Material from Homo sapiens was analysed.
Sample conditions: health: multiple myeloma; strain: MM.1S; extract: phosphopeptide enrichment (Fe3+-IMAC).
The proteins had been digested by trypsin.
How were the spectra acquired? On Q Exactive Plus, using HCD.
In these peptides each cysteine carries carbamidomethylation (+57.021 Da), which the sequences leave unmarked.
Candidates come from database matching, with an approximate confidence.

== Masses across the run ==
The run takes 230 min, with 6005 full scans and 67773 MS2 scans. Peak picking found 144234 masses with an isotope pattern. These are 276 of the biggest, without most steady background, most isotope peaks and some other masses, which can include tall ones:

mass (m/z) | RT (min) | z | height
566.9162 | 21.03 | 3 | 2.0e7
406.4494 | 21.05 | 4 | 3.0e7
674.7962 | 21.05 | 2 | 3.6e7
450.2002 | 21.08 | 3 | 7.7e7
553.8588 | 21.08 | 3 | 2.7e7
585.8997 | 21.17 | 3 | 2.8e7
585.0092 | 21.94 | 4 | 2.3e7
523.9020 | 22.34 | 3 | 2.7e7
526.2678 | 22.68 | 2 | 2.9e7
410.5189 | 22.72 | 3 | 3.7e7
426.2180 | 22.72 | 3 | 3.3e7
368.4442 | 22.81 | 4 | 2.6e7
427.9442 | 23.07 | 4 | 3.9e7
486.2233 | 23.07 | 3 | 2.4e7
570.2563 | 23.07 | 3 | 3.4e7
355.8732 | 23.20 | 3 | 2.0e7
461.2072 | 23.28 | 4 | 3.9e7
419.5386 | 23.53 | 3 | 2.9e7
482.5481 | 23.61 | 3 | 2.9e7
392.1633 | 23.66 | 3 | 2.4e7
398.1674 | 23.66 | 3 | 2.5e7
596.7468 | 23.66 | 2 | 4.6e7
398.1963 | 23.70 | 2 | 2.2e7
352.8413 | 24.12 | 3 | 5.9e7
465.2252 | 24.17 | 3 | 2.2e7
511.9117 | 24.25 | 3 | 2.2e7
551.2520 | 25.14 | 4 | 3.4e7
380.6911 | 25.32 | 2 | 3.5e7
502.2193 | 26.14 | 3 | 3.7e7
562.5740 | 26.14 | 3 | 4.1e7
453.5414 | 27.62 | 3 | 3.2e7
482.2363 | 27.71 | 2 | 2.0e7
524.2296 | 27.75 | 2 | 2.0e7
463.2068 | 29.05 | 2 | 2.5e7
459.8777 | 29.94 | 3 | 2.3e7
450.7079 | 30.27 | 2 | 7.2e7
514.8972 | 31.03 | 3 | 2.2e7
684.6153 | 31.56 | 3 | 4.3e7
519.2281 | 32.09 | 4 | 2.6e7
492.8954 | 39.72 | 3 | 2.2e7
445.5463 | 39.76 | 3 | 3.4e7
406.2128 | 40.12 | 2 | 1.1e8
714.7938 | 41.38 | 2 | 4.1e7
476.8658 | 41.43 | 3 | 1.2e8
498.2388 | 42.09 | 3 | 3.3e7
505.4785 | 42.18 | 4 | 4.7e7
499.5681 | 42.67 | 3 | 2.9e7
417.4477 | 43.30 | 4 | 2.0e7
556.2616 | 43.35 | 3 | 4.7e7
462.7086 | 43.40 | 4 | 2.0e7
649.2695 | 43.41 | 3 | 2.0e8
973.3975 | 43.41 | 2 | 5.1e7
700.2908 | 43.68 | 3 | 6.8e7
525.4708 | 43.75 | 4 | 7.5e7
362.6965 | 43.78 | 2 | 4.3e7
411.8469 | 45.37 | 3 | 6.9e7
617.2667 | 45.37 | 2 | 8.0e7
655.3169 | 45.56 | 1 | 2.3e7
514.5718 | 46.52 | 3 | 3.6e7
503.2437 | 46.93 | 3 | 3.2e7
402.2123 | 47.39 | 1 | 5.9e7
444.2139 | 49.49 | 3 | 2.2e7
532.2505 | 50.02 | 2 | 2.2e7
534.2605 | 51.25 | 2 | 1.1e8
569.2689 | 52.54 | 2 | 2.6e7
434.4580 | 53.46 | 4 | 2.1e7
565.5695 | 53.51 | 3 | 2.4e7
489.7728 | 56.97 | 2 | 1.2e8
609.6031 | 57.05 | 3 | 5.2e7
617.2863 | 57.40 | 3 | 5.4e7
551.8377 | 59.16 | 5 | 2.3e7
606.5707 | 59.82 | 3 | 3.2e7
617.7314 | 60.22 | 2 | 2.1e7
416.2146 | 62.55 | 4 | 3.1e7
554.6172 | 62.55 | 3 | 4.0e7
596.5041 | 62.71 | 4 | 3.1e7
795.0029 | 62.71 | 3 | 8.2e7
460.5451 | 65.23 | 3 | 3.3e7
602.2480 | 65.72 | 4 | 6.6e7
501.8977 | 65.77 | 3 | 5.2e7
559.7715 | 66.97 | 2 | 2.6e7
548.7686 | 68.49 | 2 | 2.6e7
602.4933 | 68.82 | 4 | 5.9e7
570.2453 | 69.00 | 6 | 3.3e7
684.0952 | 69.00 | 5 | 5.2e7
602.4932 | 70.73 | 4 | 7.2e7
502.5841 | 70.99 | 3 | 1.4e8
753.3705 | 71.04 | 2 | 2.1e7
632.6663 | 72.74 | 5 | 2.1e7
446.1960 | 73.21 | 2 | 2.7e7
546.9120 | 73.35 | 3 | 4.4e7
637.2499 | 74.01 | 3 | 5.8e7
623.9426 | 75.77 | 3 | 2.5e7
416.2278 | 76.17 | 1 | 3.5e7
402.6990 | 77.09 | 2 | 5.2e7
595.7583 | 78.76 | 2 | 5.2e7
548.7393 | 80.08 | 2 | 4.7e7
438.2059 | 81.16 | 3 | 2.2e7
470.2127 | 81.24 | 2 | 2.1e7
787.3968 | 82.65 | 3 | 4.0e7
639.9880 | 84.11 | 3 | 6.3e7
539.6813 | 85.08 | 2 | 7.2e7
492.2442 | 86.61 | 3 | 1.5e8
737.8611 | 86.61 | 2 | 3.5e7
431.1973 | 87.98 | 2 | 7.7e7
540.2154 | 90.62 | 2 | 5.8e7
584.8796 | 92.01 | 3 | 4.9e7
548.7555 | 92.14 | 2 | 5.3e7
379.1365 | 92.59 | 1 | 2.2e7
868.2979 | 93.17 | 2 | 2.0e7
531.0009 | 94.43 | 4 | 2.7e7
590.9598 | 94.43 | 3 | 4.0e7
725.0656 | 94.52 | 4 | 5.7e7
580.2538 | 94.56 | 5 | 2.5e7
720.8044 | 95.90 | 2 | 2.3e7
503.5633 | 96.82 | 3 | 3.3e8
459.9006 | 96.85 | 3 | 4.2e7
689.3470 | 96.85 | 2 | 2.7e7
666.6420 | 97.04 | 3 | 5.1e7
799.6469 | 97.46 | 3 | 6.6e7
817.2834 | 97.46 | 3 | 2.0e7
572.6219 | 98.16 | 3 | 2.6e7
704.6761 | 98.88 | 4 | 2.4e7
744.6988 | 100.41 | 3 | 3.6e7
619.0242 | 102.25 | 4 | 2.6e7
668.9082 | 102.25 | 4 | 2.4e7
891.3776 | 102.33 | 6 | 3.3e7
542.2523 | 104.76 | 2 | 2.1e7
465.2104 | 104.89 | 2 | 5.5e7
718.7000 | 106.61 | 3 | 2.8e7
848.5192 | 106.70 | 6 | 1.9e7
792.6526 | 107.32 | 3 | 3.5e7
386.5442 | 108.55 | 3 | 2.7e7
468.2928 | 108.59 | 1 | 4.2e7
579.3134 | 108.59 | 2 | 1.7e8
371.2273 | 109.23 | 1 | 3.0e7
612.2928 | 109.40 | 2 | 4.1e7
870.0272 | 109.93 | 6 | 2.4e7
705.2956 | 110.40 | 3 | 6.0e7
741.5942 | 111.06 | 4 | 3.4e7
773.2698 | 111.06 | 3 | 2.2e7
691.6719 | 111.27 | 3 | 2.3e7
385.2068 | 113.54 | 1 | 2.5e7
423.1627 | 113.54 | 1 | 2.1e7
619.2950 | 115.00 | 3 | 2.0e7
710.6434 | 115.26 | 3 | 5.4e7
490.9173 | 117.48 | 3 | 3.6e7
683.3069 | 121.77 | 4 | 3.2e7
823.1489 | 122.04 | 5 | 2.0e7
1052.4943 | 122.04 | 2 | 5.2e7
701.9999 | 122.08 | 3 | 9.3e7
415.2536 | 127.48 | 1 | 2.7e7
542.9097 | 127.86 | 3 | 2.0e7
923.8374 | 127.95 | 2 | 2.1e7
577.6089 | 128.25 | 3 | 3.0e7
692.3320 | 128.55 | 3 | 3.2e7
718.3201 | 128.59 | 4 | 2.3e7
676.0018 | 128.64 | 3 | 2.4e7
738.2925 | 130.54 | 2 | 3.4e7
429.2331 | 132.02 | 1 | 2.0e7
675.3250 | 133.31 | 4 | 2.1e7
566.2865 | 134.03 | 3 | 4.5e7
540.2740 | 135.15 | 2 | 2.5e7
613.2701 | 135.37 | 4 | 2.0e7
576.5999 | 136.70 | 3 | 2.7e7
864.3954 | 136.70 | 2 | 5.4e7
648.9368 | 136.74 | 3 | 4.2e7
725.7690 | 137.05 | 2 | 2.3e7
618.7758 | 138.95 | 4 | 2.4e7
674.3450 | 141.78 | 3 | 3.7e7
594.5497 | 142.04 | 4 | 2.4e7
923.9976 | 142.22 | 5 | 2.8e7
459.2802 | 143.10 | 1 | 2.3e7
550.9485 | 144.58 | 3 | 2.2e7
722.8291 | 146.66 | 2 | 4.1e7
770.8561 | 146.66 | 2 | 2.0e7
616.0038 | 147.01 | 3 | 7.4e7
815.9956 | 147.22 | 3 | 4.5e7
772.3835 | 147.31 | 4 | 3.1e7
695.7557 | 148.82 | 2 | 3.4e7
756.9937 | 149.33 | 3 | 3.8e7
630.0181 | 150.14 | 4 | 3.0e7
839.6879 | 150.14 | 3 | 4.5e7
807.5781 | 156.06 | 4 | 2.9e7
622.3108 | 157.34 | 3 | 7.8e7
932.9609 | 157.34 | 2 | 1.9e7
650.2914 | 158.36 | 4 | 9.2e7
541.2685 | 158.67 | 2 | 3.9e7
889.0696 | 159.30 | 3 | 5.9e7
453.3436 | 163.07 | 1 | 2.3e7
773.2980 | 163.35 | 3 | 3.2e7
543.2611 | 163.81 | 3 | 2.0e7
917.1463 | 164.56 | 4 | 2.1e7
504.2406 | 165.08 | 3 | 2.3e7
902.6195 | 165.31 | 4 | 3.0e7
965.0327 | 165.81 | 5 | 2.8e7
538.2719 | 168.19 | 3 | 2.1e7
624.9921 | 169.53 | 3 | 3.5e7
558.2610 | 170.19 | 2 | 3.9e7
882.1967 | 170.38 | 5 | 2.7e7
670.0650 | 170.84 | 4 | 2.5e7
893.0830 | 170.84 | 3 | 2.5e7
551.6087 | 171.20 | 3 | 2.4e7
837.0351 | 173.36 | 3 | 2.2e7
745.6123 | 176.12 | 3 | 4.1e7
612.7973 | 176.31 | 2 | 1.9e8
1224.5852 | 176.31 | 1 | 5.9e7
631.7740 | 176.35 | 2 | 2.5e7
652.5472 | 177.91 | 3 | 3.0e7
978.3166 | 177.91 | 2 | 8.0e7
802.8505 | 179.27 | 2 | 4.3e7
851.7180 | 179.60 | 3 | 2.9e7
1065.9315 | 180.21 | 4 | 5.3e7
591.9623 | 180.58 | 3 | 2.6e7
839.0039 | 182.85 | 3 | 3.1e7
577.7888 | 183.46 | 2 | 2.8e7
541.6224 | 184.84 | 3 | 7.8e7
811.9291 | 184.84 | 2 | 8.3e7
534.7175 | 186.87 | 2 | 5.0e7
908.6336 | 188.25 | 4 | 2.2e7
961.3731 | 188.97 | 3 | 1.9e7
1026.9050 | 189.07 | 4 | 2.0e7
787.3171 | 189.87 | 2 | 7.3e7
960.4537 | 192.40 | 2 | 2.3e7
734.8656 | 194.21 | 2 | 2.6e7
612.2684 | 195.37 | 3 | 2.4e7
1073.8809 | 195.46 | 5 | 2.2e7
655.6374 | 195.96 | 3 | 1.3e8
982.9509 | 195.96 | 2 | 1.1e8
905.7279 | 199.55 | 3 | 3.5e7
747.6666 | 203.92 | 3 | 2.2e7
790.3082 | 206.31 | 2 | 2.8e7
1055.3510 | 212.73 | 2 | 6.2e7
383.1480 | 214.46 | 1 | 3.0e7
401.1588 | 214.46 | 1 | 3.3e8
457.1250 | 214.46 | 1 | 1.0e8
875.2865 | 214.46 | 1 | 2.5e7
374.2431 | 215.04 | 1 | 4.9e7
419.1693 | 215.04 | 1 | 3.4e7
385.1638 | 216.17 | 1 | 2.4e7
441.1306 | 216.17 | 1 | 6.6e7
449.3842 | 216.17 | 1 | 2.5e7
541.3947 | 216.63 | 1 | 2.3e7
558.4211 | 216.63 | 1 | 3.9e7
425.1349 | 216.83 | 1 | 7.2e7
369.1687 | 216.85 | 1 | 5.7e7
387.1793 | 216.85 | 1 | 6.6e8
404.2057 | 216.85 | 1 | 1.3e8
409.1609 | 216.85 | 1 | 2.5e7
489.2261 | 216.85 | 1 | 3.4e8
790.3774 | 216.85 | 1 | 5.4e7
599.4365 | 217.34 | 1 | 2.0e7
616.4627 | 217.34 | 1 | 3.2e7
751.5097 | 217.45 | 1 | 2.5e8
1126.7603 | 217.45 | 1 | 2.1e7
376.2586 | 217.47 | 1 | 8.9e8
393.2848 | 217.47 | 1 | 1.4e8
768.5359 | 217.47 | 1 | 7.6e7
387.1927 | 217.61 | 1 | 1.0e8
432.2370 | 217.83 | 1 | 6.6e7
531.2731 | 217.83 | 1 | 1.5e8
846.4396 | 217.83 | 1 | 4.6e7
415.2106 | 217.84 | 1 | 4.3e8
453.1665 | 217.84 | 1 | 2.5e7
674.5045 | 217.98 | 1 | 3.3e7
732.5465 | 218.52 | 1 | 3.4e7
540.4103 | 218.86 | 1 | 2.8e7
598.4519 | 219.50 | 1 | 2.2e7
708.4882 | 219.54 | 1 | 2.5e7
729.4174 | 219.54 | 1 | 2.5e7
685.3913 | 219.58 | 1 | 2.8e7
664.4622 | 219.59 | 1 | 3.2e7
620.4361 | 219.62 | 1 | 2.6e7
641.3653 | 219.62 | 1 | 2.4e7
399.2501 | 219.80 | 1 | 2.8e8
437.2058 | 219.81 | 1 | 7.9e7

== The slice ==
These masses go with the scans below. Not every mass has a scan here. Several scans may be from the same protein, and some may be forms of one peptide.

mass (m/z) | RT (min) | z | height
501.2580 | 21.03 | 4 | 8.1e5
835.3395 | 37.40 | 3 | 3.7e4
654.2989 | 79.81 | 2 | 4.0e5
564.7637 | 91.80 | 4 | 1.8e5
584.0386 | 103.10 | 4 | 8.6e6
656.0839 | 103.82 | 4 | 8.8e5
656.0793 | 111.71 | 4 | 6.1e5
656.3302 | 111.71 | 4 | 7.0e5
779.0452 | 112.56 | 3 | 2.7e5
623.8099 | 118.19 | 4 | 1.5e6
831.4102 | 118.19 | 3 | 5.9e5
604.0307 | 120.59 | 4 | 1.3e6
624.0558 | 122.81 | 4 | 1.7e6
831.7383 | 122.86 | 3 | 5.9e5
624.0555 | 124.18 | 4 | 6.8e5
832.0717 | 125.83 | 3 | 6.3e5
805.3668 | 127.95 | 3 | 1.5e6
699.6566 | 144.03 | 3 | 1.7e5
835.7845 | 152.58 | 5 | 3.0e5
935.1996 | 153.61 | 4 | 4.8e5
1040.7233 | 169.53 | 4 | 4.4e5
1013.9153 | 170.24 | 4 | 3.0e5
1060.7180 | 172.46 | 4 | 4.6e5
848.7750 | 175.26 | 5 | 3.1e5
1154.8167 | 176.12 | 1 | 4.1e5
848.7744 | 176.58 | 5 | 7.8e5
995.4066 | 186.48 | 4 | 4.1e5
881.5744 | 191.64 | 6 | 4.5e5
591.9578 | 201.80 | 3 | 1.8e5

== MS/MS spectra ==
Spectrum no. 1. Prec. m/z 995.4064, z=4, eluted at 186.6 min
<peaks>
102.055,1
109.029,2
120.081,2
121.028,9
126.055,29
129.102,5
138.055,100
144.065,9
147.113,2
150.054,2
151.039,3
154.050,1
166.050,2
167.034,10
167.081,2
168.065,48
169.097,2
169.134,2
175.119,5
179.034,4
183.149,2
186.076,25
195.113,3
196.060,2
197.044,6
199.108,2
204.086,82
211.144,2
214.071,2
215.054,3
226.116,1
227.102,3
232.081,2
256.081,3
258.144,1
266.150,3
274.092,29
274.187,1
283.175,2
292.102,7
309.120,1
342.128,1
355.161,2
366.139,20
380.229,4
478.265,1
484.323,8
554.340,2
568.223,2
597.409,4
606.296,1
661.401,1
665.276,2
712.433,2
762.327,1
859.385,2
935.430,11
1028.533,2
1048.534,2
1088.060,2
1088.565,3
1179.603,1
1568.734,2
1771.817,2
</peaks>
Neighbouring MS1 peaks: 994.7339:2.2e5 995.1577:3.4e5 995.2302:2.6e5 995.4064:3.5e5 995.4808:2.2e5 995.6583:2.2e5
Interpreted peaks: y1 (147.113), y5 (606.296), y8 (935.430), y9 (1048.534), y1-H2O (129.102), y2-H2O (258.144), HexNAc fragment oxonium (138.055), HexNAc fragment oxonium (144.065), HexNAc-2H2O oxonium (168.065), HexNAc-H2O oxonium (186.076), HexNAc oxonium (204.086), NeuAc-H2O oxonium (274.092), NeuAc oxonium (292.102), HexHexNAc oxonium (366.139), Y0 (1568.734), Y1 (1771.817), int(LP-CO) (183.149), int(PT) (199.108), int(LP) (211.144), imm E (102.055), imm F (120.081)
Top candidate: AFN[Glycan:HexNAc5Hex5NeuAc2]STLPTMAQMEK with an M+2 precursor
Probability correct: 0.90

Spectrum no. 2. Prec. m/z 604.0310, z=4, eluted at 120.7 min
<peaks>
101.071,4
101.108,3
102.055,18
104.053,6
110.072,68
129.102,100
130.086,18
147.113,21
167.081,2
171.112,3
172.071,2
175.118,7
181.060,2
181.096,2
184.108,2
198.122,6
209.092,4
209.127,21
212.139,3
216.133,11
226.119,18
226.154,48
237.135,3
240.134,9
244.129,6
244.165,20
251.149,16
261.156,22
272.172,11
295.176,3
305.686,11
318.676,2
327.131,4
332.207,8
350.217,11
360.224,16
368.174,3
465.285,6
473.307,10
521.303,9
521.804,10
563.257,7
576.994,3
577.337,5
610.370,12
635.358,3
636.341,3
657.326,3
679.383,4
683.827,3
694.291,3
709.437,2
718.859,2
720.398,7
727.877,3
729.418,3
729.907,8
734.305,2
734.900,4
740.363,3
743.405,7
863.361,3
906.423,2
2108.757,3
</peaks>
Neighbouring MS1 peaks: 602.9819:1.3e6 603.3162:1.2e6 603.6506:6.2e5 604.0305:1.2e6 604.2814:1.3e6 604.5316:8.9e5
Interpreted peaks: y1 (147.113), y2 (261.156), y3 (360.224), y4 (473.307), y5 (610.370), y5++ (305.686), y6 (709.437), y12++ (740.363), b2 (226.154), b5 (563.257), b8 (863.361), y1-H2O (129.102), y1-NH3 (130.086), y2-NH3 (244.129), b2-NH3 (209.127), b3-H3PO4 (295.176), b5-H3PO4 (465.285), b7-H3PO4 (636.341), b7-H3PO4++ (318.676), a1 (101.108), int(GL) (171.112), int(NG) (172.071), int(KS-H2O) (198.122), int(KS) (216.133), int(VH) (237.135), int(HL) (251.149), int(VHL) (350.217), int(MVH) (368.174), imm Q (101.071), imm E (102.055), imm M (104.053), imm H (110.072)
Top candidate: KPS[Phospho]GLNGEAS[Phospho]KSQEMVHLVNK
Probability correct: 0.50
Close rivals: KPS[Phospho]GLNGEASKS[Phospho]QEMVHLVNK (0.45)

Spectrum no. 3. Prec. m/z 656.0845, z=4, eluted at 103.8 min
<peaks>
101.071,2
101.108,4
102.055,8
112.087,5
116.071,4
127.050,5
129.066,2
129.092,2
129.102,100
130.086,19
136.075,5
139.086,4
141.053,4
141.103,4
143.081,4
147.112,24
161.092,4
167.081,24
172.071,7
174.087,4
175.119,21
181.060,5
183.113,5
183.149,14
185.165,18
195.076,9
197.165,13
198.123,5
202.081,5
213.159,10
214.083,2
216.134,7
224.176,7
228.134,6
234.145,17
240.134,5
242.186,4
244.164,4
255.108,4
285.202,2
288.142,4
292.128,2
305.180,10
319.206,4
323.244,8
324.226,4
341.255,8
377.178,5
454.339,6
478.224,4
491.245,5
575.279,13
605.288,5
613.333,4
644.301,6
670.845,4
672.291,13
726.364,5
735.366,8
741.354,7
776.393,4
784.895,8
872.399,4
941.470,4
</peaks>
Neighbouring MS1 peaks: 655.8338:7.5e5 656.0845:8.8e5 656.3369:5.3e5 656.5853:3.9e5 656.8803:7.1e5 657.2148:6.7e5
Interpreted peaks: y1 (147.112), y2 (234.145), y3 (305.180), y5 (491.245), y6 (605.288), b2 (242.186), b3 (341.255), b4 (454.339), y1-H2O (129.102), y1-NH3 (130.086), y2-H2O (216.134), y10-H3PO4 (941.470), y12-H3PO4++ (613.333), y13-H3PO4++ (670.845), y14-H3PO4++ (735.366), b2-H2O (224.176), b3-H2O (323.244), b3-NH3 (324.226), b6-H2O++ (319.206), a1 (101.108), int(GAV) (228.134), imm E (102.055), imm R-NH3 (112.087)
Top candidate: KLVINSGNGAVEDRKPS[Phospho]GLNGEASK with an M+1 precursor
Probability correct: 0.95

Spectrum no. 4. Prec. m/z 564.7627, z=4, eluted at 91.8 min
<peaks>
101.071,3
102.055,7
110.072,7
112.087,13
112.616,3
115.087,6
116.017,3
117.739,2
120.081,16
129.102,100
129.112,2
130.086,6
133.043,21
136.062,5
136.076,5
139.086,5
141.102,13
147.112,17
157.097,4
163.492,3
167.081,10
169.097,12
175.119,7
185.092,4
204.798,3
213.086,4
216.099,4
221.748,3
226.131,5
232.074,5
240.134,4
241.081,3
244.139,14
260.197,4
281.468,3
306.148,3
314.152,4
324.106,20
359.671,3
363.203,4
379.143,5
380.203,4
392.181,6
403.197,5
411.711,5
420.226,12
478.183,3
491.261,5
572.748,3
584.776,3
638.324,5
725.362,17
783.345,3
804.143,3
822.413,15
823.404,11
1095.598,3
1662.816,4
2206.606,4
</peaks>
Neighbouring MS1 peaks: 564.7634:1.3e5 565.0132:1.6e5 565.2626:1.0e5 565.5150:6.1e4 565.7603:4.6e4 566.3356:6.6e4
Interpreted peaks: y1 (147.112), y2 (260.197), y3 (420.226), y4 (491.261), y5 (638.324), y6 (725.362), y7 (822.413), y7++ (411.711), b2 (324.106), b4 (478.183), y1-H2O (129.102), y1-NH3 (130.086), y3-NH3 (403.197), b2-H3PO4 (226.131), b4-H3PO4 (380.203), b7-H3PO4 (783.345), b7-H3PO4++ (392.181), b10-H3PO4++ (584.776), a1 (129.112), int(FAC) (379.143), imm Q (101.071), imm E (102.055), imm R-NH3 (112.087), imm F (120.081), imm C(cam) (133.043)
Top candidate: RS[Phospho]PGKCDQEKPAPSFACLK
Probability correct: 0.99

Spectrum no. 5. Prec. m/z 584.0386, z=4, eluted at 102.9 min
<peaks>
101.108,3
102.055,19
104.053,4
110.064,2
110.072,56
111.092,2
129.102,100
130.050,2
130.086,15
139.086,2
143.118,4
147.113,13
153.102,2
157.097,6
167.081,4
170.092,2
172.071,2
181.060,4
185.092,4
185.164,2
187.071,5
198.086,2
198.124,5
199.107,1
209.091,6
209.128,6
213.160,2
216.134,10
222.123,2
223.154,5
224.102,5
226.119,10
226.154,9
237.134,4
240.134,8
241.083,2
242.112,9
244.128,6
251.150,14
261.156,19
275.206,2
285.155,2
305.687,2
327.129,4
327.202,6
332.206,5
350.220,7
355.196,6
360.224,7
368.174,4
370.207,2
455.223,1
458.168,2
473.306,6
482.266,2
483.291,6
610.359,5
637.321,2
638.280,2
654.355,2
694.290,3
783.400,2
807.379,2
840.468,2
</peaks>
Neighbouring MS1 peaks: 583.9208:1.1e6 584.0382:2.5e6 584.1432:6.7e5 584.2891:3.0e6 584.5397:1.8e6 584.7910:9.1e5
Interpreted peaks: y1 (147.113), y2 (261.156), y3 (360.224), y4 (473.306), y5 (610.359), y5++ (305.687), y7 (840.468), b2 (226.154), b3++ (157.097), b4 (370.207), b5 (483.291), b7 (654.355), b8 (783.400), y1-H2O (129.102), y1-NH3 (130.086), y2-NH3 (244.128), b2-NH3 (209.128), a1 (101.108), int(PSG-H2O) (224.102), int(PSG) (242.112), int(GLN) (285.155), int(LVN) (327.202), int(VHL) (350.220), int(PSGL) (355.196), int(MVH) (368.174), imm E (102.055), imm M (104.053), imm H (110.072)
Top candidate: KPSGLNGEAS[Phospho]KSQEMVHLVNK
Probability correct: 0.50
Close rivals: KPSGLNGEASKS[Phospho]QEMVHLVNK (0.45)

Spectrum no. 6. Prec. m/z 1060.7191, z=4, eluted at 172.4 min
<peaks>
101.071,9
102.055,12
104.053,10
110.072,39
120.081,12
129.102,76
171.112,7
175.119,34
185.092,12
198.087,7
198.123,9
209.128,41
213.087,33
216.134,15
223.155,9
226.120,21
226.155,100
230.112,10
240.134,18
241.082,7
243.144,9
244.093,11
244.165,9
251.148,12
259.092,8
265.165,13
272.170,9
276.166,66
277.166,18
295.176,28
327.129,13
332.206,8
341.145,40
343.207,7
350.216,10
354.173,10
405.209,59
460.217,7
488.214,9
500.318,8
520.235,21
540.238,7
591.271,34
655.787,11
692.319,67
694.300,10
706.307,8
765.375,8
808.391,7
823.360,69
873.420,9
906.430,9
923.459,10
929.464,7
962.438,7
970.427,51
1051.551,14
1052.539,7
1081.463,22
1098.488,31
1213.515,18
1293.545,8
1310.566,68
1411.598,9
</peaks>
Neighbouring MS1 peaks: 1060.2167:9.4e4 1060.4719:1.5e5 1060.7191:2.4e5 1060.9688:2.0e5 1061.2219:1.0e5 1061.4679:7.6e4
Interpreted peaks: y1 (175.119), y2 (276.166), y3 (405.209), y4 (520.235), y5 (591.271), y6 (692.319), y7 (823.360), y8 (970.427), y9 (1098.488), y10 (1213.515), y11 (1310.566), y11++ (655.787), y12++ (706.307), b2 (226.155), y9-NH3 (1081.463), y11-NH3 (1293.545), b2-NH3 (209.128), b3-H3PO4 (295.176), b10-H3PO4 (923.459), b11-H3PO4 (1051.551), int(GL) (171.112), int(PD-CO) (185.092), int(SK-H2O) (198.123), int(PD) (213.087), int(SK) (216.134), int(HL-CO) (223.155), int(NK) (243.144), int(DQ) (244.093), int(HL) (251.148), int(PDQ) (341.145), int(VHL) (350.216), int(QEMV) (488.214), imm Q (101.071), imm E (102.055), imm M (104.053), imm H (110.072), imm F (120.081)
Top candidate: KPS[Phospho]GLNGEASKS[Phospho]QEMVHLVNKESSETPDQFMTADETR with an M+2 precursor
Probability correct: 0.30
Close rivals: KPS[Phospho]GLNGEASKSQEMVHLVNKES[Phospho]SETPDQFMTADETR with an M+2 precursor (0.15); KPS[Phospho]GLNGEASKSQEMVHLVNKESS[Phospho]ETPDQFMTADETR with an M+2 precursor (0.15); KPSGLNGEAS[Phospho]KS[Phospho]QEMVHLVNKESSETPDQFMTADETR with an M+2 precursor (0.10)

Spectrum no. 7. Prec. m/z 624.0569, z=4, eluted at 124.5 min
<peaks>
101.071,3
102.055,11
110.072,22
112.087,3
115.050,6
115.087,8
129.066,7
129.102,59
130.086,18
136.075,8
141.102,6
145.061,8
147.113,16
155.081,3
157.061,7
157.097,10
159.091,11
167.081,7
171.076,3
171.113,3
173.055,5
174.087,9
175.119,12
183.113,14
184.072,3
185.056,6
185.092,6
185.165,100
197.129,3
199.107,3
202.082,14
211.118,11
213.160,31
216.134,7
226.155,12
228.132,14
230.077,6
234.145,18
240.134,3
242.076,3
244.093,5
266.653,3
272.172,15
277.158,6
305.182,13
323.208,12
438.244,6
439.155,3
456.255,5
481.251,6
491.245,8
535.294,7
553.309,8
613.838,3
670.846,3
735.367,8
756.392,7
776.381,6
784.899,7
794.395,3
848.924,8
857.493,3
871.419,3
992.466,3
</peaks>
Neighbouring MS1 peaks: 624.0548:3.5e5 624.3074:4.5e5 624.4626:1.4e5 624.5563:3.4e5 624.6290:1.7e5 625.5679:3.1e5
Interpreted peaks: y1 (147.113), y2 (234.145), y3 (305.182), y5 (491.245), b2 (213.160), b8 (756.392), y1-H2O (129.102), y1-NH3 (130.086), y2-H2O (216.134), y13-H3PO4++ (670.846), y14-H3PO4++ (735.367), y15-H3PO4++ (784.899), a2 (185.165), int(GN[Deamidated]G) (230.077), int(N[Deamidated]GA) (244.093), imm E (102.055), imm R-NH3 (112.087)
Top candidate: LVINSGN[Deamidated]GAVEDRKPS[Phospho]GLNGEASK
Probability correct: 0.65
Close rivals: LVIN[Deamidated]SGNGAVEDRKPS[Phospho]GLNGEASK (0.15); LVINSGNGAVEDRKPS[Phospho]GLNGEASK with an M+1 precursor (0.05)

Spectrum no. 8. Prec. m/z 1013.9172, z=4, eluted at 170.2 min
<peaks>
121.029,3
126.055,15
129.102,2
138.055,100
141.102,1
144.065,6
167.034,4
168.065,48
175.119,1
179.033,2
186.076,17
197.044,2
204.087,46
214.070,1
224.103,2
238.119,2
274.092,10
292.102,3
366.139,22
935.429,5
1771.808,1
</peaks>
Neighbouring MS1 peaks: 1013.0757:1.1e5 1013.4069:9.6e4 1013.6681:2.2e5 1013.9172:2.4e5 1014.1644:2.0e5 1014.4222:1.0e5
Interpreted peaks: none made
Top candidate: no reliable match

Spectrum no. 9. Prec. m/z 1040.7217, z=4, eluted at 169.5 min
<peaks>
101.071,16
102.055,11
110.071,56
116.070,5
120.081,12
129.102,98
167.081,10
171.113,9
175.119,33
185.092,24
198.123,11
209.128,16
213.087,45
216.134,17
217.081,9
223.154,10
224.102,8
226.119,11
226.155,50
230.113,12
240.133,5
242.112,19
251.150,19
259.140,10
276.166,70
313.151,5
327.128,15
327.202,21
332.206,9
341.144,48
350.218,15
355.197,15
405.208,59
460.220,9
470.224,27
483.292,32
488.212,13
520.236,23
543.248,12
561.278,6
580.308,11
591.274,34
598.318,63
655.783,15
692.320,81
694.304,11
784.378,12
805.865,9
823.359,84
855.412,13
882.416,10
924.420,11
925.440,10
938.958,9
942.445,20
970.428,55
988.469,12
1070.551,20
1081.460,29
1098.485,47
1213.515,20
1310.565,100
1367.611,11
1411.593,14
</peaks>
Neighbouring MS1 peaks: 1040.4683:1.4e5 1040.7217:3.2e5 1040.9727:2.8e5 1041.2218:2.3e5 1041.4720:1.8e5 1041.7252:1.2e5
Interpreted peaks: y1 (175.119), y2 (276.166), y3 (405.208), y4 (520.236), y5 (591.274), y6 (692.320), y7 (823.359), y8 (970.428), y9 (1098.485), y10 (1213.515), y11 (1310.565), y11++ (655.783), b2 (226.155), b5 (483.292), b6 (598.318), b8 (784.378), b9 (855.412), y2-NH3 (259.140), y9-NH3 (1081.460), b2-NH3 (209.128), b6-H2O (580.308), b17-H3PO4++ (882.416), b18-H3PO4++ (938.958), int(PS-H2O) (167.081), int(GL) (171.113), int(PS) (185.092), int(KS-H2O) (198.123), int(PD) (213.087), int(KS) (216.134), int(ES) (217.081), int(HL-CO) (223.154), int(PSG-H2O) (224.102), int(PSG) (242.112), int(HL) (251.150), int(LVN) (327.202), int(PDQ) (341.144), int(VHL) (350.218), int(PSGL) (355.197), int(PSGLN[Deamidated]) (470.224), int(QEMV) (488.212), imm Q (101.071), imm E (102.055), imm H (110.071), imm F (120.081)
Top candidate: KPSGLN[Deamidated]GEAS[Phospho]KSQEMVHLVNKESSETPDQFMTADETR with an M+1 precursor
Probability correct: 0.90

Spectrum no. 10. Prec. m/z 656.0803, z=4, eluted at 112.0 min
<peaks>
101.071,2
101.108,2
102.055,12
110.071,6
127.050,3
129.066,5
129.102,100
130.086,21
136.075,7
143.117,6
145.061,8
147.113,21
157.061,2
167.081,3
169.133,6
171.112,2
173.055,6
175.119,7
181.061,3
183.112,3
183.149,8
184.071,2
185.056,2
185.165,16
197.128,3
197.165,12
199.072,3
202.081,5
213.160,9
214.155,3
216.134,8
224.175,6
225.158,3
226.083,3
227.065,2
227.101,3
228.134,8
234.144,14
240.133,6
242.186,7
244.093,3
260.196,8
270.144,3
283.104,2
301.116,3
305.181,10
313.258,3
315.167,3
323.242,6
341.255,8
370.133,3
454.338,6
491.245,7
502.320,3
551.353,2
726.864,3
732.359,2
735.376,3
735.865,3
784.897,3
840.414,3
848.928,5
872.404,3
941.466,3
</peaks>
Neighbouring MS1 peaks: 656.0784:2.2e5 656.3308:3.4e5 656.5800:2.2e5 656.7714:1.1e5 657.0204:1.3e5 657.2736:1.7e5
Interpreted peaks: y1 (147.113), y2 (234.144), y3 (305.181), y5 (491.245), b2 (242.186), b3 (341.255), b4 (454.338), y1-H2O (129.102), y1-NH3 (130.086), y2-H2O (216.134), y10-H3PO4 (941.466), y14-H3PO4++ (735.376), y15-H3PO4++ (784.897), y17-H3PO4++ (848.928), b2-H2O (224.175), b2-NH3 (225.158), b3-H2O (323.242), b5-NH3 (551.353), a1 (101.108), a3 (313.258), int(GAV) (228.134), int(NGE-H2O) (283.104), int(NGE) (301.116), int(INS) (315.167), imm E (102.055)
Top candidate: KLVINSGNGAVEDRKPS[Phospho]GLNGEASK with an M+1 precursor
Probability correct: 0.70
Close rivals: KLVINS[Phospho]GN[Deamidated]GAVEDRKPSGLNGEASK (0.15)

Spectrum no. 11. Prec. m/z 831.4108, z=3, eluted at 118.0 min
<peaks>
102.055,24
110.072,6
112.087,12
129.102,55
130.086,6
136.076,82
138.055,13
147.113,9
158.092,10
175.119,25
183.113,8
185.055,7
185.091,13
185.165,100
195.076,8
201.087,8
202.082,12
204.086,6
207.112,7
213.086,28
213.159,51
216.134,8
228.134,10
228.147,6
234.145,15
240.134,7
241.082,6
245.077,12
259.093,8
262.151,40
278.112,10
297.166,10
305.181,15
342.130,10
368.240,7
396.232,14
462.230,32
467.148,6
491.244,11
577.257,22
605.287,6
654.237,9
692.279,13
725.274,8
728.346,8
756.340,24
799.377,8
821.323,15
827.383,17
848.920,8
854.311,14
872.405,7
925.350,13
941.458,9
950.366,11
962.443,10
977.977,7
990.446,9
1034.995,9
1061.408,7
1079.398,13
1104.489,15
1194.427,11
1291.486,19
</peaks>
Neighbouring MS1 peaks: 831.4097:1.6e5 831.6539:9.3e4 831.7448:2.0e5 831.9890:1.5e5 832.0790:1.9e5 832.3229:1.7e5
Interpreted peaks: y1 (147.113), y2 (234.145), y3 (305.181), y5 (491.244), y6 (605.287), b2 (213.159), y1-H2O (129.102), y1-NH3 (130.086), y2-H2O (216.134), y10-H3PO4 (941.458), y20-H3PO4++ (977.977), y21-H3PO4++ (1034.995), a2 (185.165), int(GAV) (228.134), imm E (102.055), imm R-NH3 (112.087)
Top candidate: LVINSGNGAVEDRKPS[Phospho]GLNGEASK
Probability correct: 0.85
Close rivals: LVINS[Phospho]GNGAVEDRKPSGLNGEASK (0.05)

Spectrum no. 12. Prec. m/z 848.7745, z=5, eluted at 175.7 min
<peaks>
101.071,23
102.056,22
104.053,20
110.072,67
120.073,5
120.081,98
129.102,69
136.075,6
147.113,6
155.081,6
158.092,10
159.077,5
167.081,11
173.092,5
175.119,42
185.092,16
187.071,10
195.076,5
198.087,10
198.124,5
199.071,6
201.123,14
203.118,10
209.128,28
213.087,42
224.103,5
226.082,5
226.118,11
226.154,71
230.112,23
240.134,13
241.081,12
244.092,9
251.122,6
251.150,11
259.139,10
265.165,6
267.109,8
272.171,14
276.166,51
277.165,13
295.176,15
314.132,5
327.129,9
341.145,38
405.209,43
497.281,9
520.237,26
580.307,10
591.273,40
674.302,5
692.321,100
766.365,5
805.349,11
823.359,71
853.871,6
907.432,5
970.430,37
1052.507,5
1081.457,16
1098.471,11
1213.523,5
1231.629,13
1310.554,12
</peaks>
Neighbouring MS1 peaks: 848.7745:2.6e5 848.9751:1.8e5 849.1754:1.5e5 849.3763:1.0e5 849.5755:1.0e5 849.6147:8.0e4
Interpreted peaks: y1 (175.119), y2 (276.166), y3 (405.209), y4 (520.237), y5 (591.273), y6 (692.321), y7 (823.359), y8 (970.430), y10 (1213.523), b2 (226.154), y1-NH3 (158.092), y2-NH3 (259.139), y7-H2O (805.349), y9-NH3 (1081.457), b2-NH3 (209.128), b3-H3PO4 (295.176), b6-H3PO4 (580.307), b8-H3PO4 (766.365), b16-H3PO4++ (853.871), int(TA-H2O) (155.081), int(GE-CO) (159.077), int(TA) (173.092), int(PD-CO) (185.092), int(GE) (187.071), int(PD) (213.087), int(DQ) (244.092), int(HL) (251.150), int(TPD) (314.132), int(PDQ) (341.145), imm Q (101.071), imm E (102.056), imm M (104.053), imm H (110.072), imm F (120.081)
Top candidate: KPS[Phospho]GLN[Deamidated]GEAS[Phospho]KSQEMVHLVNKESSETPDQFMTADETR with an M+1 precursor
Probability correct: 0.85

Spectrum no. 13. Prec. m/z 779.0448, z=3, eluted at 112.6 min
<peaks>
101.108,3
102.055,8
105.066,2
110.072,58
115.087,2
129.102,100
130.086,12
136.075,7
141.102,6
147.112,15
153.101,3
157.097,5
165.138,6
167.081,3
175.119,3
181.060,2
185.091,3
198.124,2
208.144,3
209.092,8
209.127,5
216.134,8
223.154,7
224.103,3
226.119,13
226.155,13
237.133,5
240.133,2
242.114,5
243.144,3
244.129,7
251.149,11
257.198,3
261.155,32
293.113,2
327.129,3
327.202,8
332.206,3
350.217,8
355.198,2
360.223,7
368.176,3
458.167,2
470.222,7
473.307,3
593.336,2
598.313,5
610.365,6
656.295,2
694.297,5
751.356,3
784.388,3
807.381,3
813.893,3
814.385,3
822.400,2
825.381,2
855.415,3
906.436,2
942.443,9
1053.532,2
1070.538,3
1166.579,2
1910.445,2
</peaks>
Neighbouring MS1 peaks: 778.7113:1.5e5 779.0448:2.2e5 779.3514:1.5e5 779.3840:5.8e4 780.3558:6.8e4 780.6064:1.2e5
Interpreted peaks: y1 (147.112), y2 (261.155), y3 (360.223), y4 (473.307), y5 (610.365), b2 (226.155), b3++ (157.097), b6 (598.313), b8 (784.388), b9 (855.415), y1-H2O (129.102), y1-NH3 (130.086), y2-H2O (243.144), y2-NH3 (244.129), y5-NH3 (593.336), b2-H2O (208.144), b2-NH3 (209.127), b2-NH3++ (105.066), b16-H3PO4++ (813.893), a1 (101.108), int(PSG-H2O) (224.103), int(PSG) (242.114), int(LVN) (327.202), int(VHL) (350.217), int(PSGL) (355.198), int(MVH) (368.176), int(PSGLN[Deamidated]) (470.222), imm E (102.055), imm H (110.072)
Top candidate: KPSGLN[Deamidated]GEAS[Phospho]KSQEMVHLVNK with an M+1 precursor
Probability correct: 0.90

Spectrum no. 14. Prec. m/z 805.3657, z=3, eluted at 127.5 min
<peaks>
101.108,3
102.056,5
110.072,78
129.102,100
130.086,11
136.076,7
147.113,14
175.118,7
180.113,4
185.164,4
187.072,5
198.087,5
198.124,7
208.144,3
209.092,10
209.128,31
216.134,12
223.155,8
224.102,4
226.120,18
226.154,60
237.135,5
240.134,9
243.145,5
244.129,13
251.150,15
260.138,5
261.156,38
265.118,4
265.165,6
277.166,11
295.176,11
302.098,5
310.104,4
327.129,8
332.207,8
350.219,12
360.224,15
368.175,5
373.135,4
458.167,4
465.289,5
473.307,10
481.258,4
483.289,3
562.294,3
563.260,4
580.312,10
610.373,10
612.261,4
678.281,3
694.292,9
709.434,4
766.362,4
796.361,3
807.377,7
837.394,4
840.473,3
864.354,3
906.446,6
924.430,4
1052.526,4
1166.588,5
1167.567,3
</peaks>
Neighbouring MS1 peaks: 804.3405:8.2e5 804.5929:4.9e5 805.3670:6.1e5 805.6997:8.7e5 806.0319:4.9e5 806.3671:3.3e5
Interpreted peaks: y1 (147.113), y2 (261.156), y3 (360.224), y4 (473.307), y6 (709.434), y7 (840.473), b2 (226.154), b5 (483.289), y1-H2O (129.102), y1-NH3 (130.086), y2-H2O (243.145), y2-NH3 (244.129), y10-H3PO4 (1166.588), b2-H2O (208.144), b2-NH3 (209.128), b3-H2O (295.176), b6-H2O (580.312), b11-H3PO4 (1052.526), a1 (101.108), int(GE) (187.072), int(HL-CO) (223.155), int(VH) (237.135), int(HL) (251.150), int(N[Deamidated]GE) (302.098), int(VHL) (350.219), int(MVH) (368.175), int(N[Deamidated]GEA) (373.135), int(MVHL) (481.258), imm E (102.056), imm H (110.072)
Top candidate: KPSGLN[Deamidated]GEAS[Phospho]KS[Phospho]QEMVHLVNK
Probability correct: 0.90

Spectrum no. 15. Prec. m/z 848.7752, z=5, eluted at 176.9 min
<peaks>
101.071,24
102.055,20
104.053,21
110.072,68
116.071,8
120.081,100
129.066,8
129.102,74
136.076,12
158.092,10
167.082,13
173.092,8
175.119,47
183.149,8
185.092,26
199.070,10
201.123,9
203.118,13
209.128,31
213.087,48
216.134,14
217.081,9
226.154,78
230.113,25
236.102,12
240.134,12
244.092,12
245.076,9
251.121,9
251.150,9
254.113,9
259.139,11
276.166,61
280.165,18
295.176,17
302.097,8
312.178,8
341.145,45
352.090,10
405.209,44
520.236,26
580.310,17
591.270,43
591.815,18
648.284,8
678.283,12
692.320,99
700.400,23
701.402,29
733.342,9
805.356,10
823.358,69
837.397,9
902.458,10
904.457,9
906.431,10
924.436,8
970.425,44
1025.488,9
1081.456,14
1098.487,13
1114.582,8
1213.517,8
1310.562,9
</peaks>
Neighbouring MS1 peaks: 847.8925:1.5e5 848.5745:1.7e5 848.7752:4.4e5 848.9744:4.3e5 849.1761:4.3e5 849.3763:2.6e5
Interpreted peaks: y1 (175.119), y2 (276.166), y3 (405.209), y4 (520.236), y5 (591.270), y6 (692.320), y7 (823.358), y8 (970.425), y9 (1098.487), y10 (1213.517), y11 (1310.562), b2 (226.154), b6 (678.283), y1-NH3 (158.092), y2-NH3 (259.139), y7-H2O (805.356), y9-NH3 (1081.456), b2-NH3 (209.128), b3-H3PO4 (295.176), b6-H3PO4 (580.310), int(TA) (173.092), int(PD-CO) (185.092), int(ES-H2O) (199.070), int(PD) (213.087), int(KS) (216.134), int(ES) (217.081), int(DQ) (244.092), int(DE) (245.076), int(HL) (251.150), int(N[Deamidated]GE) (302.097), int(PDQ) (341.145), imm Q (101.071), imm E (102.055), imm M (104.053), imm H (110.072), imm F (120.081)
Top candidate: KPS[Phospho]GLN[Deamidated]GEAS[Phospho]KSQEMVHLVNKESSETPDQFMTADETR with an M+1 precursor
Probability correct: 0.75

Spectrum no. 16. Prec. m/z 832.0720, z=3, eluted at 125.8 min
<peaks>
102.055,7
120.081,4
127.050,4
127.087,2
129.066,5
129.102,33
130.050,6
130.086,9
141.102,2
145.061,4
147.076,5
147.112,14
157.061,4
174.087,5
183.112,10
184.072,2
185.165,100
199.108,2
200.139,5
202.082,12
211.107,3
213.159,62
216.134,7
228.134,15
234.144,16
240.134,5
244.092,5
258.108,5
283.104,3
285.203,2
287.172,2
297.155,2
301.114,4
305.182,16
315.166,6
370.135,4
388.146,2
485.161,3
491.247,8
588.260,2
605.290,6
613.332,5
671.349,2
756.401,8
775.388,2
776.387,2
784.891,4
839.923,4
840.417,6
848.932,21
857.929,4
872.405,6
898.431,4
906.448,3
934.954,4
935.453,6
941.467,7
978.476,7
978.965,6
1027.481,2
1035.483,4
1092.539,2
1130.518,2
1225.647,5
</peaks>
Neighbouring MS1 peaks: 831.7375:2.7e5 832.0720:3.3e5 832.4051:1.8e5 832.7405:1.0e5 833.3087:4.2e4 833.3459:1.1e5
Interpreted peaks: y1 (147.112), y2 (234.144), y3 (305.182), y5 (491.247), y6 (605.290), y8 (775.388), y20++ (1027.481), b2 (213.159), b8 (756.401), b22++ (1130.518), y1-H2O (129.102), y1-NH3 (130.086), y2-H2O (216.134), y3-H2O (287.172), y6-NH3 (588.260), y10-H3PO4 (941.467), y12-H3PO4 (1225.647), y12-H3PO4++ (613.332), y15-H3PO4++ (784.891), y17-H3PO4++ (848.932), y18-H3PO4++ (906.448), y19-H3PO4++ (934.954), y20-H3PO4++ (978.476), y21-H3PO4++ (1035.483), a2 (185.165), int(SG-H2O) (127.050), int(GA) (129.066), int(SG) (145.061), int(NS-CO) (174.087), int(NS-H2O) (184.072), int(IN-CO) (200.139), int(NS) (202.082), int(IN) (228.134), int(N[Deamidated]GA) (244.092), int(GEA) (258.108), int(NGE-H2O) (283.104), int(RK) (285.203), int(INS-H2O) (297.155), int(NGE) (301.114), int(INS) (315.166), imm E (102.055), y8 iso1 (776.387), y19-H3PO4++ iso1 (935.453)
Top candidate: LVINSGN[Deamidated]GAVEDRKPS[Phospho]GLNGEASK with an M+1 precursor
Probability correct: 0.90

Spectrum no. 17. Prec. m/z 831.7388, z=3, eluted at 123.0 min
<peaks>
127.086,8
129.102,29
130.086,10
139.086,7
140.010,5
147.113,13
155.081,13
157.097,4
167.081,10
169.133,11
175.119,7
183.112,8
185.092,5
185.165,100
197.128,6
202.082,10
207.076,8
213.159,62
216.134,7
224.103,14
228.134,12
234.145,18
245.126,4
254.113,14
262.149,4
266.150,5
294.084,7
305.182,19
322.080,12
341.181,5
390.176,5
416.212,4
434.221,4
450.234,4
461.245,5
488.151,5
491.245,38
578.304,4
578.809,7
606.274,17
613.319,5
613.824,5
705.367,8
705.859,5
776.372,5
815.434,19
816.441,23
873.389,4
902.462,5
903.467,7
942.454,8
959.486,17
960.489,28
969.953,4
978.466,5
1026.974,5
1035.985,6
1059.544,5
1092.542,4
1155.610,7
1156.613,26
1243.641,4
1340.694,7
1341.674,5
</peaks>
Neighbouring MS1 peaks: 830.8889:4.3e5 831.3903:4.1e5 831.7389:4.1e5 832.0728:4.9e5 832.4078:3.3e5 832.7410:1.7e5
Compared with scan 11, the neutral mass is about 0.98 Da heavier. The peaks in common include that scan's b2, y1, y2, y3 and y5. Moved by the same mass: that scan's y6 to 606.274.
Interpreted peaks: y1 (147.113), y2 (234.145), y3 (305.182), y4 (434.221), y5 (491.245), y6 (606.274), y8 (776.372), b2 (213.159), y1-H2O (129.102), y1-NH3 (130.086), y2-H2O (216.134), y4-H2O (416.212), y10-H2O (942.454), y12-H2O++ (613.824), y13-H2O (1341.674), y20-H3PO4++ (978.466), a2 (185.165), int(PS-CO) (157.097), int(PS-H2O) (167.081), int(PS) (185.092), int(IN) (228.134)
Top candidate: LVINS[Phospho]GNGAVEDRKPSGLN[Deamidated]GEASK
Probability correct: 0.90

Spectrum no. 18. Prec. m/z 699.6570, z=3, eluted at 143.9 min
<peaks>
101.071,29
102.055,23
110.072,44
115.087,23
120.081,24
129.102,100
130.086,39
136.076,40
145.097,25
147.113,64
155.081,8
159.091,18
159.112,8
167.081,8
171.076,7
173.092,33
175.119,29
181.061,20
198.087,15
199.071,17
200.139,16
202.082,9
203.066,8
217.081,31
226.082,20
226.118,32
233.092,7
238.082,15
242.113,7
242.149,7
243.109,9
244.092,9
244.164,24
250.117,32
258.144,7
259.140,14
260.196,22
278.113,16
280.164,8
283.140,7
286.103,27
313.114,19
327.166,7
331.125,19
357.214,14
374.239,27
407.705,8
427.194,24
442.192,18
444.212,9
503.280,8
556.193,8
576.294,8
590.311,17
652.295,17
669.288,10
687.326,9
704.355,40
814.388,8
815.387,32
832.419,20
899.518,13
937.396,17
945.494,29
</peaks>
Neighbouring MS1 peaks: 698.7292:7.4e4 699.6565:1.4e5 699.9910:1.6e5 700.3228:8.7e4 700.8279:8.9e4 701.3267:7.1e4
Interpreted peaks: y1 (147.113), y2 (260.196), y3 (374.239), y4 (503.280), y5 (590.311), y6 (704.355), y7 (832.419), y8 (945.494), b2 (173.092), y1-H2O (129.102), y1-NH3 (130.086), y3-NH3 (357.214), y6-NH3 (687.326), y7-NH3 (815.387), y7-H2O++ (407.705), b2-H2O (155.081), b3-H3PO4 (242.113), b5-H3PO4 (427.194), b7-H3PO4 (652.295), a2 (145.097), int(QGP) (283.140), int(NSE-H2O) (313.114), int(PQT) (327.166), int(NSE) (331.125), int(PQTD) (442.192), imm Q (101.071), imm E (102.055)
Top candidate: TAS[Phospho]QGPQTDSVIQNSENIK
Probability correct: 0.70
Close rivals: TASQGPQTDS[Phospho]VIQNSENIK (0.20); TASQGPQT[Phospho]DSVIQNSENIK (0.05)

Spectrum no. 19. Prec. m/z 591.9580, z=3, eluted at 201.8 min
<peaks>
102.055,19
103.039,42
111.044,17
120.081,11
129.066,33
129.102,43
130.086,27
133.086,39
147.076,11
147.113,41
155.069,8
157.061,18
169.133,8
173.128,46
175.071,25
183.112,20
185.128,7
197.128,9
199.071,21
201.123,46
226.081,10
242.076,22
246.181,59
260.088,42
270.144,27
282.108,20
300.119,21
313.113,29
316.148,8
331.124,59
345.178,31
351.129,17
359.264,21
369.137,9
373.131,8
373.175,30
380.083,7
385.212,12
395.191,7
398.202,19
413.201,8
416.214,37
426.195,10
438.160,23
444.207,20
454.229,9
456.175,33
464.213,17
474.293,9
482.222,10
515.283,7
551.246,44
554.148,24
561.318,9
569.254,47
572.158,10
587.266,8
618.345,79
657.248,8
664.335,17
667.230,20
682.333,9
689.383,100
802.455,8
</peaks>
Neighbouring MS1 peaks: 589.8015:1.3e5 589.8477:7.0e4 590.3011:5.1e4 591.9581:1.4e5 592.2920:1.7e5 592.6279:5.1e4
Interpreted peaks: y1 (147.113), y2 (246.181), y3 (359.264), y4 (474.293), y5 (561.318), y6 (618.345), y7 (689.383), b2 (175.071), b5 (572.158), y1-H2O (129.102), y1-NH3 (130.086), b2-H2O (157.061), b4-H3PO4 (373.131), b5-H2O (554.148), b6-H3PO4 (587.266), b6-H2O (667.230), a2 (147.076), int(GSD-H2O) (242.076), int(GSD) (260.088), int(SDI) (316.148), int(AGSD) (331.124), imm E (102.055)
Top candidate: SSS[Phospho]ETILSSLAGSDIVK
Probability correct: 0.65
Close rivals: SS[Phospho]SETILSSLAGSDIVK (0.20); S[Phospho]SSETILSSLAGSDIVK (0.10); SSSET[Phospho]ILSSLAGSDIVK (0.05)

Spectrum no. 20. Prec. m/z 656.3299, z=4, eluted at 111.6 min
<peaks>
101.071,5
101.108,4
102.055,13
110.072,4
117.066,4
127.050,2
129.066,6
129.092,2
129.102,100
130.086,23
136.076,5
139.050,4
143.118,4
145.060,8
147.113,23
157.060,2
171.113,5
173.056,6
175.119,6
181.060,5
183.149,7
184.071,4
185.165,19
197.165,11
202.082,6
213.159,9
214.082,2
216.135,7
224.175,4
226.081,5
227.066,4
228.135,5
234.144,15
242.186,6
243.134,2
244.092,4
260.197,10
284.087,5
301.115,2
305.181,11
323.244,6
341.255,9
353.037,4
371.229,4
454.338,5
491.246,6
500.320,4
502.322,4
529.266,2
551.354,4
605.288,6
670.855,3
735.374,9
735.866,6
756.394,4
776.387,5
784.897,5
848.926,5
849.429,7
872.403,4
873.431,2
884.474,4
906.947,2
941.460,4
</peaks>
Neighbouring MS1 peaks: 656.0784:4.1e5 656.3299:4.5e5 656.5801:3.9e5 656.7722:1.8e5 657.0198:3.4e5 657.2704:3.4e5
Interpreted peaks: y1 (147.113), y2 (234.144), y3 (305.181), y5 (491.246), y6 (605.288), b2 (242.186), b3 (341.255), b4 (454.338), y1-H2O (129.102), y1-NH3 (130.086), y2-H2O (216.135), y10-H3PO4 (941.460), y13-H3PO4++ (670.855), y14-H3PO4++ (735.374), y15-H3PO4++ (784.897), y17-H3PO4++ (848.926), b2-H2O (224.175), b3-H2O (323.244), b5-NH3 (551.354), a1 (101.108), int(GAV) (228.135), int(NGE) (301.115), imm E (102.055), y17-H3PO4++ iso1 (849.429)
Top candidate: KLVINSGNGAVEDRKPS[Phospho]GLNGEASK with an M+2 precursor
Probability correct: 0.75
Close rivals: KLVINS[Phospho]GN[Deamidated]GAVEDRKPSGLNGEASK with an M+1 precursor (0.10)

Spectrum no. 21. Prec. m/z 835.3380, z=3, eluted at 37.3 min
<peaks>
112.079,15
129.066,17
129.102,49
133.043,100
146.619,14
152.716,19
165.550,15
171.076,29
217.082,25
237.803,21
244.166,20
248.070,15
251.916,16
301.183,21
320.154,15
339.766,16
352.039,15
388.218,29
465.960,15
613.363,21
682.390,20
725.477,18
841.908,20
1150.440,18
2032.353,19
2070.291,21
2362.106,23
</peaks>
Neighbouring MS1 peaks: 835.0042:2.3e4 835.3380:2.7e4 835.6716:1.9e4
Interpreted peaks: y2 (244.166), y3 (301.183), y4 (388.218), y6 (613.363), b2 (217.082), y1-H2O (129.102), y7-H3PO4 (682.390), y17-H3PO4++ (841.908), imm C(cam) (133.043)
Top candidate: TDCSSGDASRPSSDNADS[Phospho]PKSGPK with an M+1 precursor
Probability correct: 0.85

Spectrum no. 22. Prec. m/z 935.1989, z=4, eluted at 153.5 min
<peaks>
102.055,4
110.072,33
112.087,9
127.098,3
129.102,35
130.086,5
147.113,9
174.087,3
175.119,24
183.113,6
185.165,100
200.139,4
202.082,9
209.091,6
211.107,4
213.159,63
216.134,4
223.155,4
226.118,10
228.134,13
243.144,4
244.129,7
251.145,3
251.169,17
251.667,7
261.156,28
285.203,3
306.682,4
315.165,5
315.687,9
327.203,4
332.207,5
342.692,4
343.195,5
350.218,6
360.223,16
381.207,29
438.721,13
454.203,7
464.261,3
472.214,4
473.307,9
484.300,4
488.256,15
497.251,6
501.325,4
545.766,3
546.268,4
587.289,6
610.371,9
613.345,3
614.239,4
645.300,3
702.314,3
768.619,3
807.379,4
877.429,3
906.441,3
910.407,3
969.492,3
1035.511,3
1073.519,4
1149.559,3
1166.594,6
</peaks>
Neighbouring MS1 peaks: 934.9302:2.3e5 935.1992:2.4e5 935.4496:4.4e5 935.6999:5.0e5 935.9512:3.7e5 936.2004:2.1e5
Interpreted peaks: y1 (147.113), y2 (261.156), y3 (360.223), y4 (473.307), y5 (610.371), b2 (213.159), y1-H2O (129.102), y1-NH3 (130.086), y2-H2O (243.144), y2-NH3 (244.129), y3-NH3 (343.195), y10-H3PO4 (1166.594), b15-NH3++ (807.379), a2 (185.165), int(IN-CO) (200.139), int(SK) (216.134), int(IN) (228.134), int(RK) (285.203), int(VIN) (327.203), int(VHL) (350.218), int(HLVN) (464.261), imm E (102.055), imm H (110.072), imm R-NH3 (112.087)
Top candidate: LVINS[Phospho]GNGAVEDRKPSGLNGEASKS[Phospho]QEMVHLVNK
Probability correct: 0.25
Close rivals: LVINSGNGAVEDRKPS[Phospho]GLNGEASKS[Phospho]QEMVHLVNK (0.10); LVINSGNGAVEDRKPSGLNGEAS[Phospho]KS[Phospho]QEMVHLVNK (0.10); LVINS[Phospho]GNGAVEDRKPSGLNGEAS[Phospho]KSQEMVHLVNK (0.05)

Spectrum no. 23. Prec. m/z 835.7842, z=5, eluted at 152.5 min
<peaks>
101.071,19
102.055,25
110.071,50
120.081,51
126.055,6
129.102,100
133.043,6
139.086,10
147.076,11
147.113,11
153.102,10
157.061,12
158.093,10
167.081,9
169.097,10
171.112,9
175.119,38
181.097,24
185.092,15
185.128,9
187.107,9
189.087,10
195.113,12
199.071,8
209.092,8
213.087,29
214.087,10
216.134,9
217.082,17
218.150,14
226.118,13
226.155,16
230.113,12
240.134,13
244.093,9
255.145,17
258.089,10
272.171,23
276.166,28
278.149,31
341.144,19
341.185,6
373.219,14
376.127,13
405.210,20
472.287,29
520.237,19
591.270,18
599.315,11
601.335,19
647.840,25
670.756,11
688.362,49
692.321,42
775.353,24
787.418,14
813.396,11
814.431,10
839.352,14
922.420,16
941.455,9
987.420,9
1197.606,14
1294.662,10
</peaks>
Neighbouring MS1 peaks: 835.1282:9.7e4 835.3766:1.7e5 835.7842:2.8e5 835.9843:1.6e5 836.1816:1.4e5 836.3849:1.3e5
Interpreted peaks: y1 (175.119), y2 (276.166), y3 (405.210), y4 (520.237), y5 (591.270), y6 (692.321), y7 (839.352), b2 (226.155), b10 (941.455), y1-NH3 (158.093), y7-CH4SO (775.353), b16-H3PO4++ (813.396), b17-NH3++ (922.420), int(PDQ) (341.144), imm Q (101.071), imm E (102.055), imm H (110.071), imm F (120.081)
Top candidate: KPSGLNGEASKS[Phospho]QEMVHLVNKESSETPDQFM[Oxidation]TADETR with an M+1 precursor
Probability correct: 0.25
Close rivals: KPSGLNGEASKSQEMVHLVNKESSET[Phospho]PDQFM[Oxidation]TADETR with an M+1 precursor (0.25); KPS[Phospho]GLNGEASKSQEMVHLVNKESSETPDQFM[Oxidation]TADETR with an M+1 precursor (0.20); KPSGLNGEAS[Phospho]KSQEMVHLVNKESSETPDQFM[Oxidation]TADETR with an M+1 precursor (0.10)

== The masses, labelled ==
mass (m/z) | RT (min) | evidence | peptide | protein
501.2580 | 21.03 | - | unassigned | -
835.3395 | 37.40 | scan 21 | TDCSSGDASRPSSDNADS[Phospho]PKSGPK with an M+1 precursor | ARHGEF12
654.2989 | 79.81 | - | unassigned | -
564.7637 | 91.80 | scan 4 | RS[Phospho]PGKCDQEKPAPSFACLK | CDR2
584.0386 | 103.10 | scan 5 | KPSGLNGEAS[Phospho]KSQEMVHLVNK (site uncertain) | CD44
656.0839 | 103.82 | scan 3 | KLVINSGNGAVEDRKPS[Phospho]GLNGEASK with an M+1 precursor | CD44
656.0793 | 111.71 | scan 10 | KLVINSGNGAVEDRKPS[Phospho]GLNGEASK with an M+1 precursor (modification uncertain) | CD44
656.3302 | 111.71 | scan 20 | KLVINSGNGAVEDRKPS[Phospho]GLNGEASK with an M+2 precursor (modification uncertain) | CD44
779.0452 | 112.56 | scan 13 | KPSGLN[Deamidated]GEAS[Phospho]KSQEMVHLVNK with an M+1 precursor | CD44
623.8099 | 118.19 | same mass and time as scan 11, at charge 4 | LVINSGNGAVEDRKPS[Phospho]GLNGEASK (site uncertain) | CD44
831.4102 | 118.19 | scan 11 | LVINSGNGAVEDRKPS[Phospho]GLNGEASK (site uncertain) | CD44
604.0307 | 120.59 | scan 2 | KPS[Phospho]GLNGEAS[Phospho]KSQEMVHLVNK (site uncertain) | CD44
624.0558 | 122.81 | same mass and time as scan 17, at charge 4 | LVINS[Phospho]GNGAVEDRKPSGLN[Deamidated]GEASK | CD44
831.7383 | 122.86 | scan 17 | LVINS[Phospho]GNGAVEDRKPSGLN[Deamidated]GEASK | CD44
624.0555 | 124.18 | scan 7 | LVINSGN[Deamidated]GAVEDRKPS[Phospho]GLNGEASK (uncertain) | CD44
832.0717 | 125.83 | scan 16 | LVINSGN[Deamidated]GAVEDRKPS[Phospho]GLNGEASK with an M+1 precursor | CD44
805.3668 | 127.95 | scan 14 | KPSGLN[Deamidated]GEAS[Phospho]KS[Phospho]QEMVHLVNK | CD44
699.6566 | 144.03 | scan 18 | TAS[Phospho]QGPQTDSVIQNSENIK (site uncertain) | ARHGEF12
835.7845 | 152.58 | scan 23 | KPSGLNGEASKS[Phospho]QEMVHLVNKESSETPDQFM[Oxidation]TADETR with an M+1 precursor (only a guess) | CD44, if the peptide is right
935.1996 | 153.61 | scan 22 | LVINS[Phospho]GNGAVEDRKPSGLNGEASKS[Phospho]QEMVHLVNK (only a guess) | CD44, if the peptide is right
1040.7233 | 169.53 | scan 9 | KPSGLN[Deamidated]GEAS[Phospho]KSQEMVHLVNKESSETPDQFMTADETR with an M+1 precursor | CD44
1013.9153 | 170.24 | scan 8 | unassigned | -
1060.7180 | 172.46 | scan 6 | KPS[Phospho]GLNGEASKS[Phospho]QEMVHLVNKESSETPDQFMTADETR with an M+2 precursor (only a guess) | CD44, if the peptide is right
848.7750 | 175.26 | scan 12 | KPS[Phospho]GLN[Deamidated]GEAS[Phospho]KSQEMVHLVNKESSETPDQFMTADETR with an M+1 precursor | CD44
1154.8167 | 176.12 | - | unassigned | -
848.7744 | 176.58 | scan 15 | KPS[Phospho]GLN[Deamidated]GEAS[Phospho]KSQEMVHLVNKESSETPDQFMTADETR with an M+1 precursor (uncertain) | CD44, if the peptide is right
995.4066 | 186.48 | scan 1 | AFN[Glycan:HexNAc5Hex5NeuAc2]STLPTMAQMEK with an M+2 precursor | CD44
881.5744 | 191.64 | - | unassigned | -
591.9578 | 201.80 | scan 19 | SSS[Phospho]ETILSSLAGSDIVK (site uncertain) | CDR2

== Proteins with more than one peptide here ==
- Scans 1, 2, 3, 5, 7, 9, 10, 11, 12, 13, 14, 16, 17 and 20: 5 peptides of CD44 antigen (CD44, P16070). These scans cover residues 55-68 and 681-731 of its 742 residues. Scans 6, 15, 22 and 23 may belong here too.
- Scans 4 and 19: 2 peptides of Cerebellar degeneration-related protein 2 (CDR2, Q01850). These scans cover residues 144-162 and 309-325 of its 454 residues.
- Scans 18 and 21: 2 peptides of Rho guanine nucleotide exchange factor 12 (ARHGEF12, Q9NZN5). These scans cover residues 292-315 and 1286-1304 of its 1544 residues.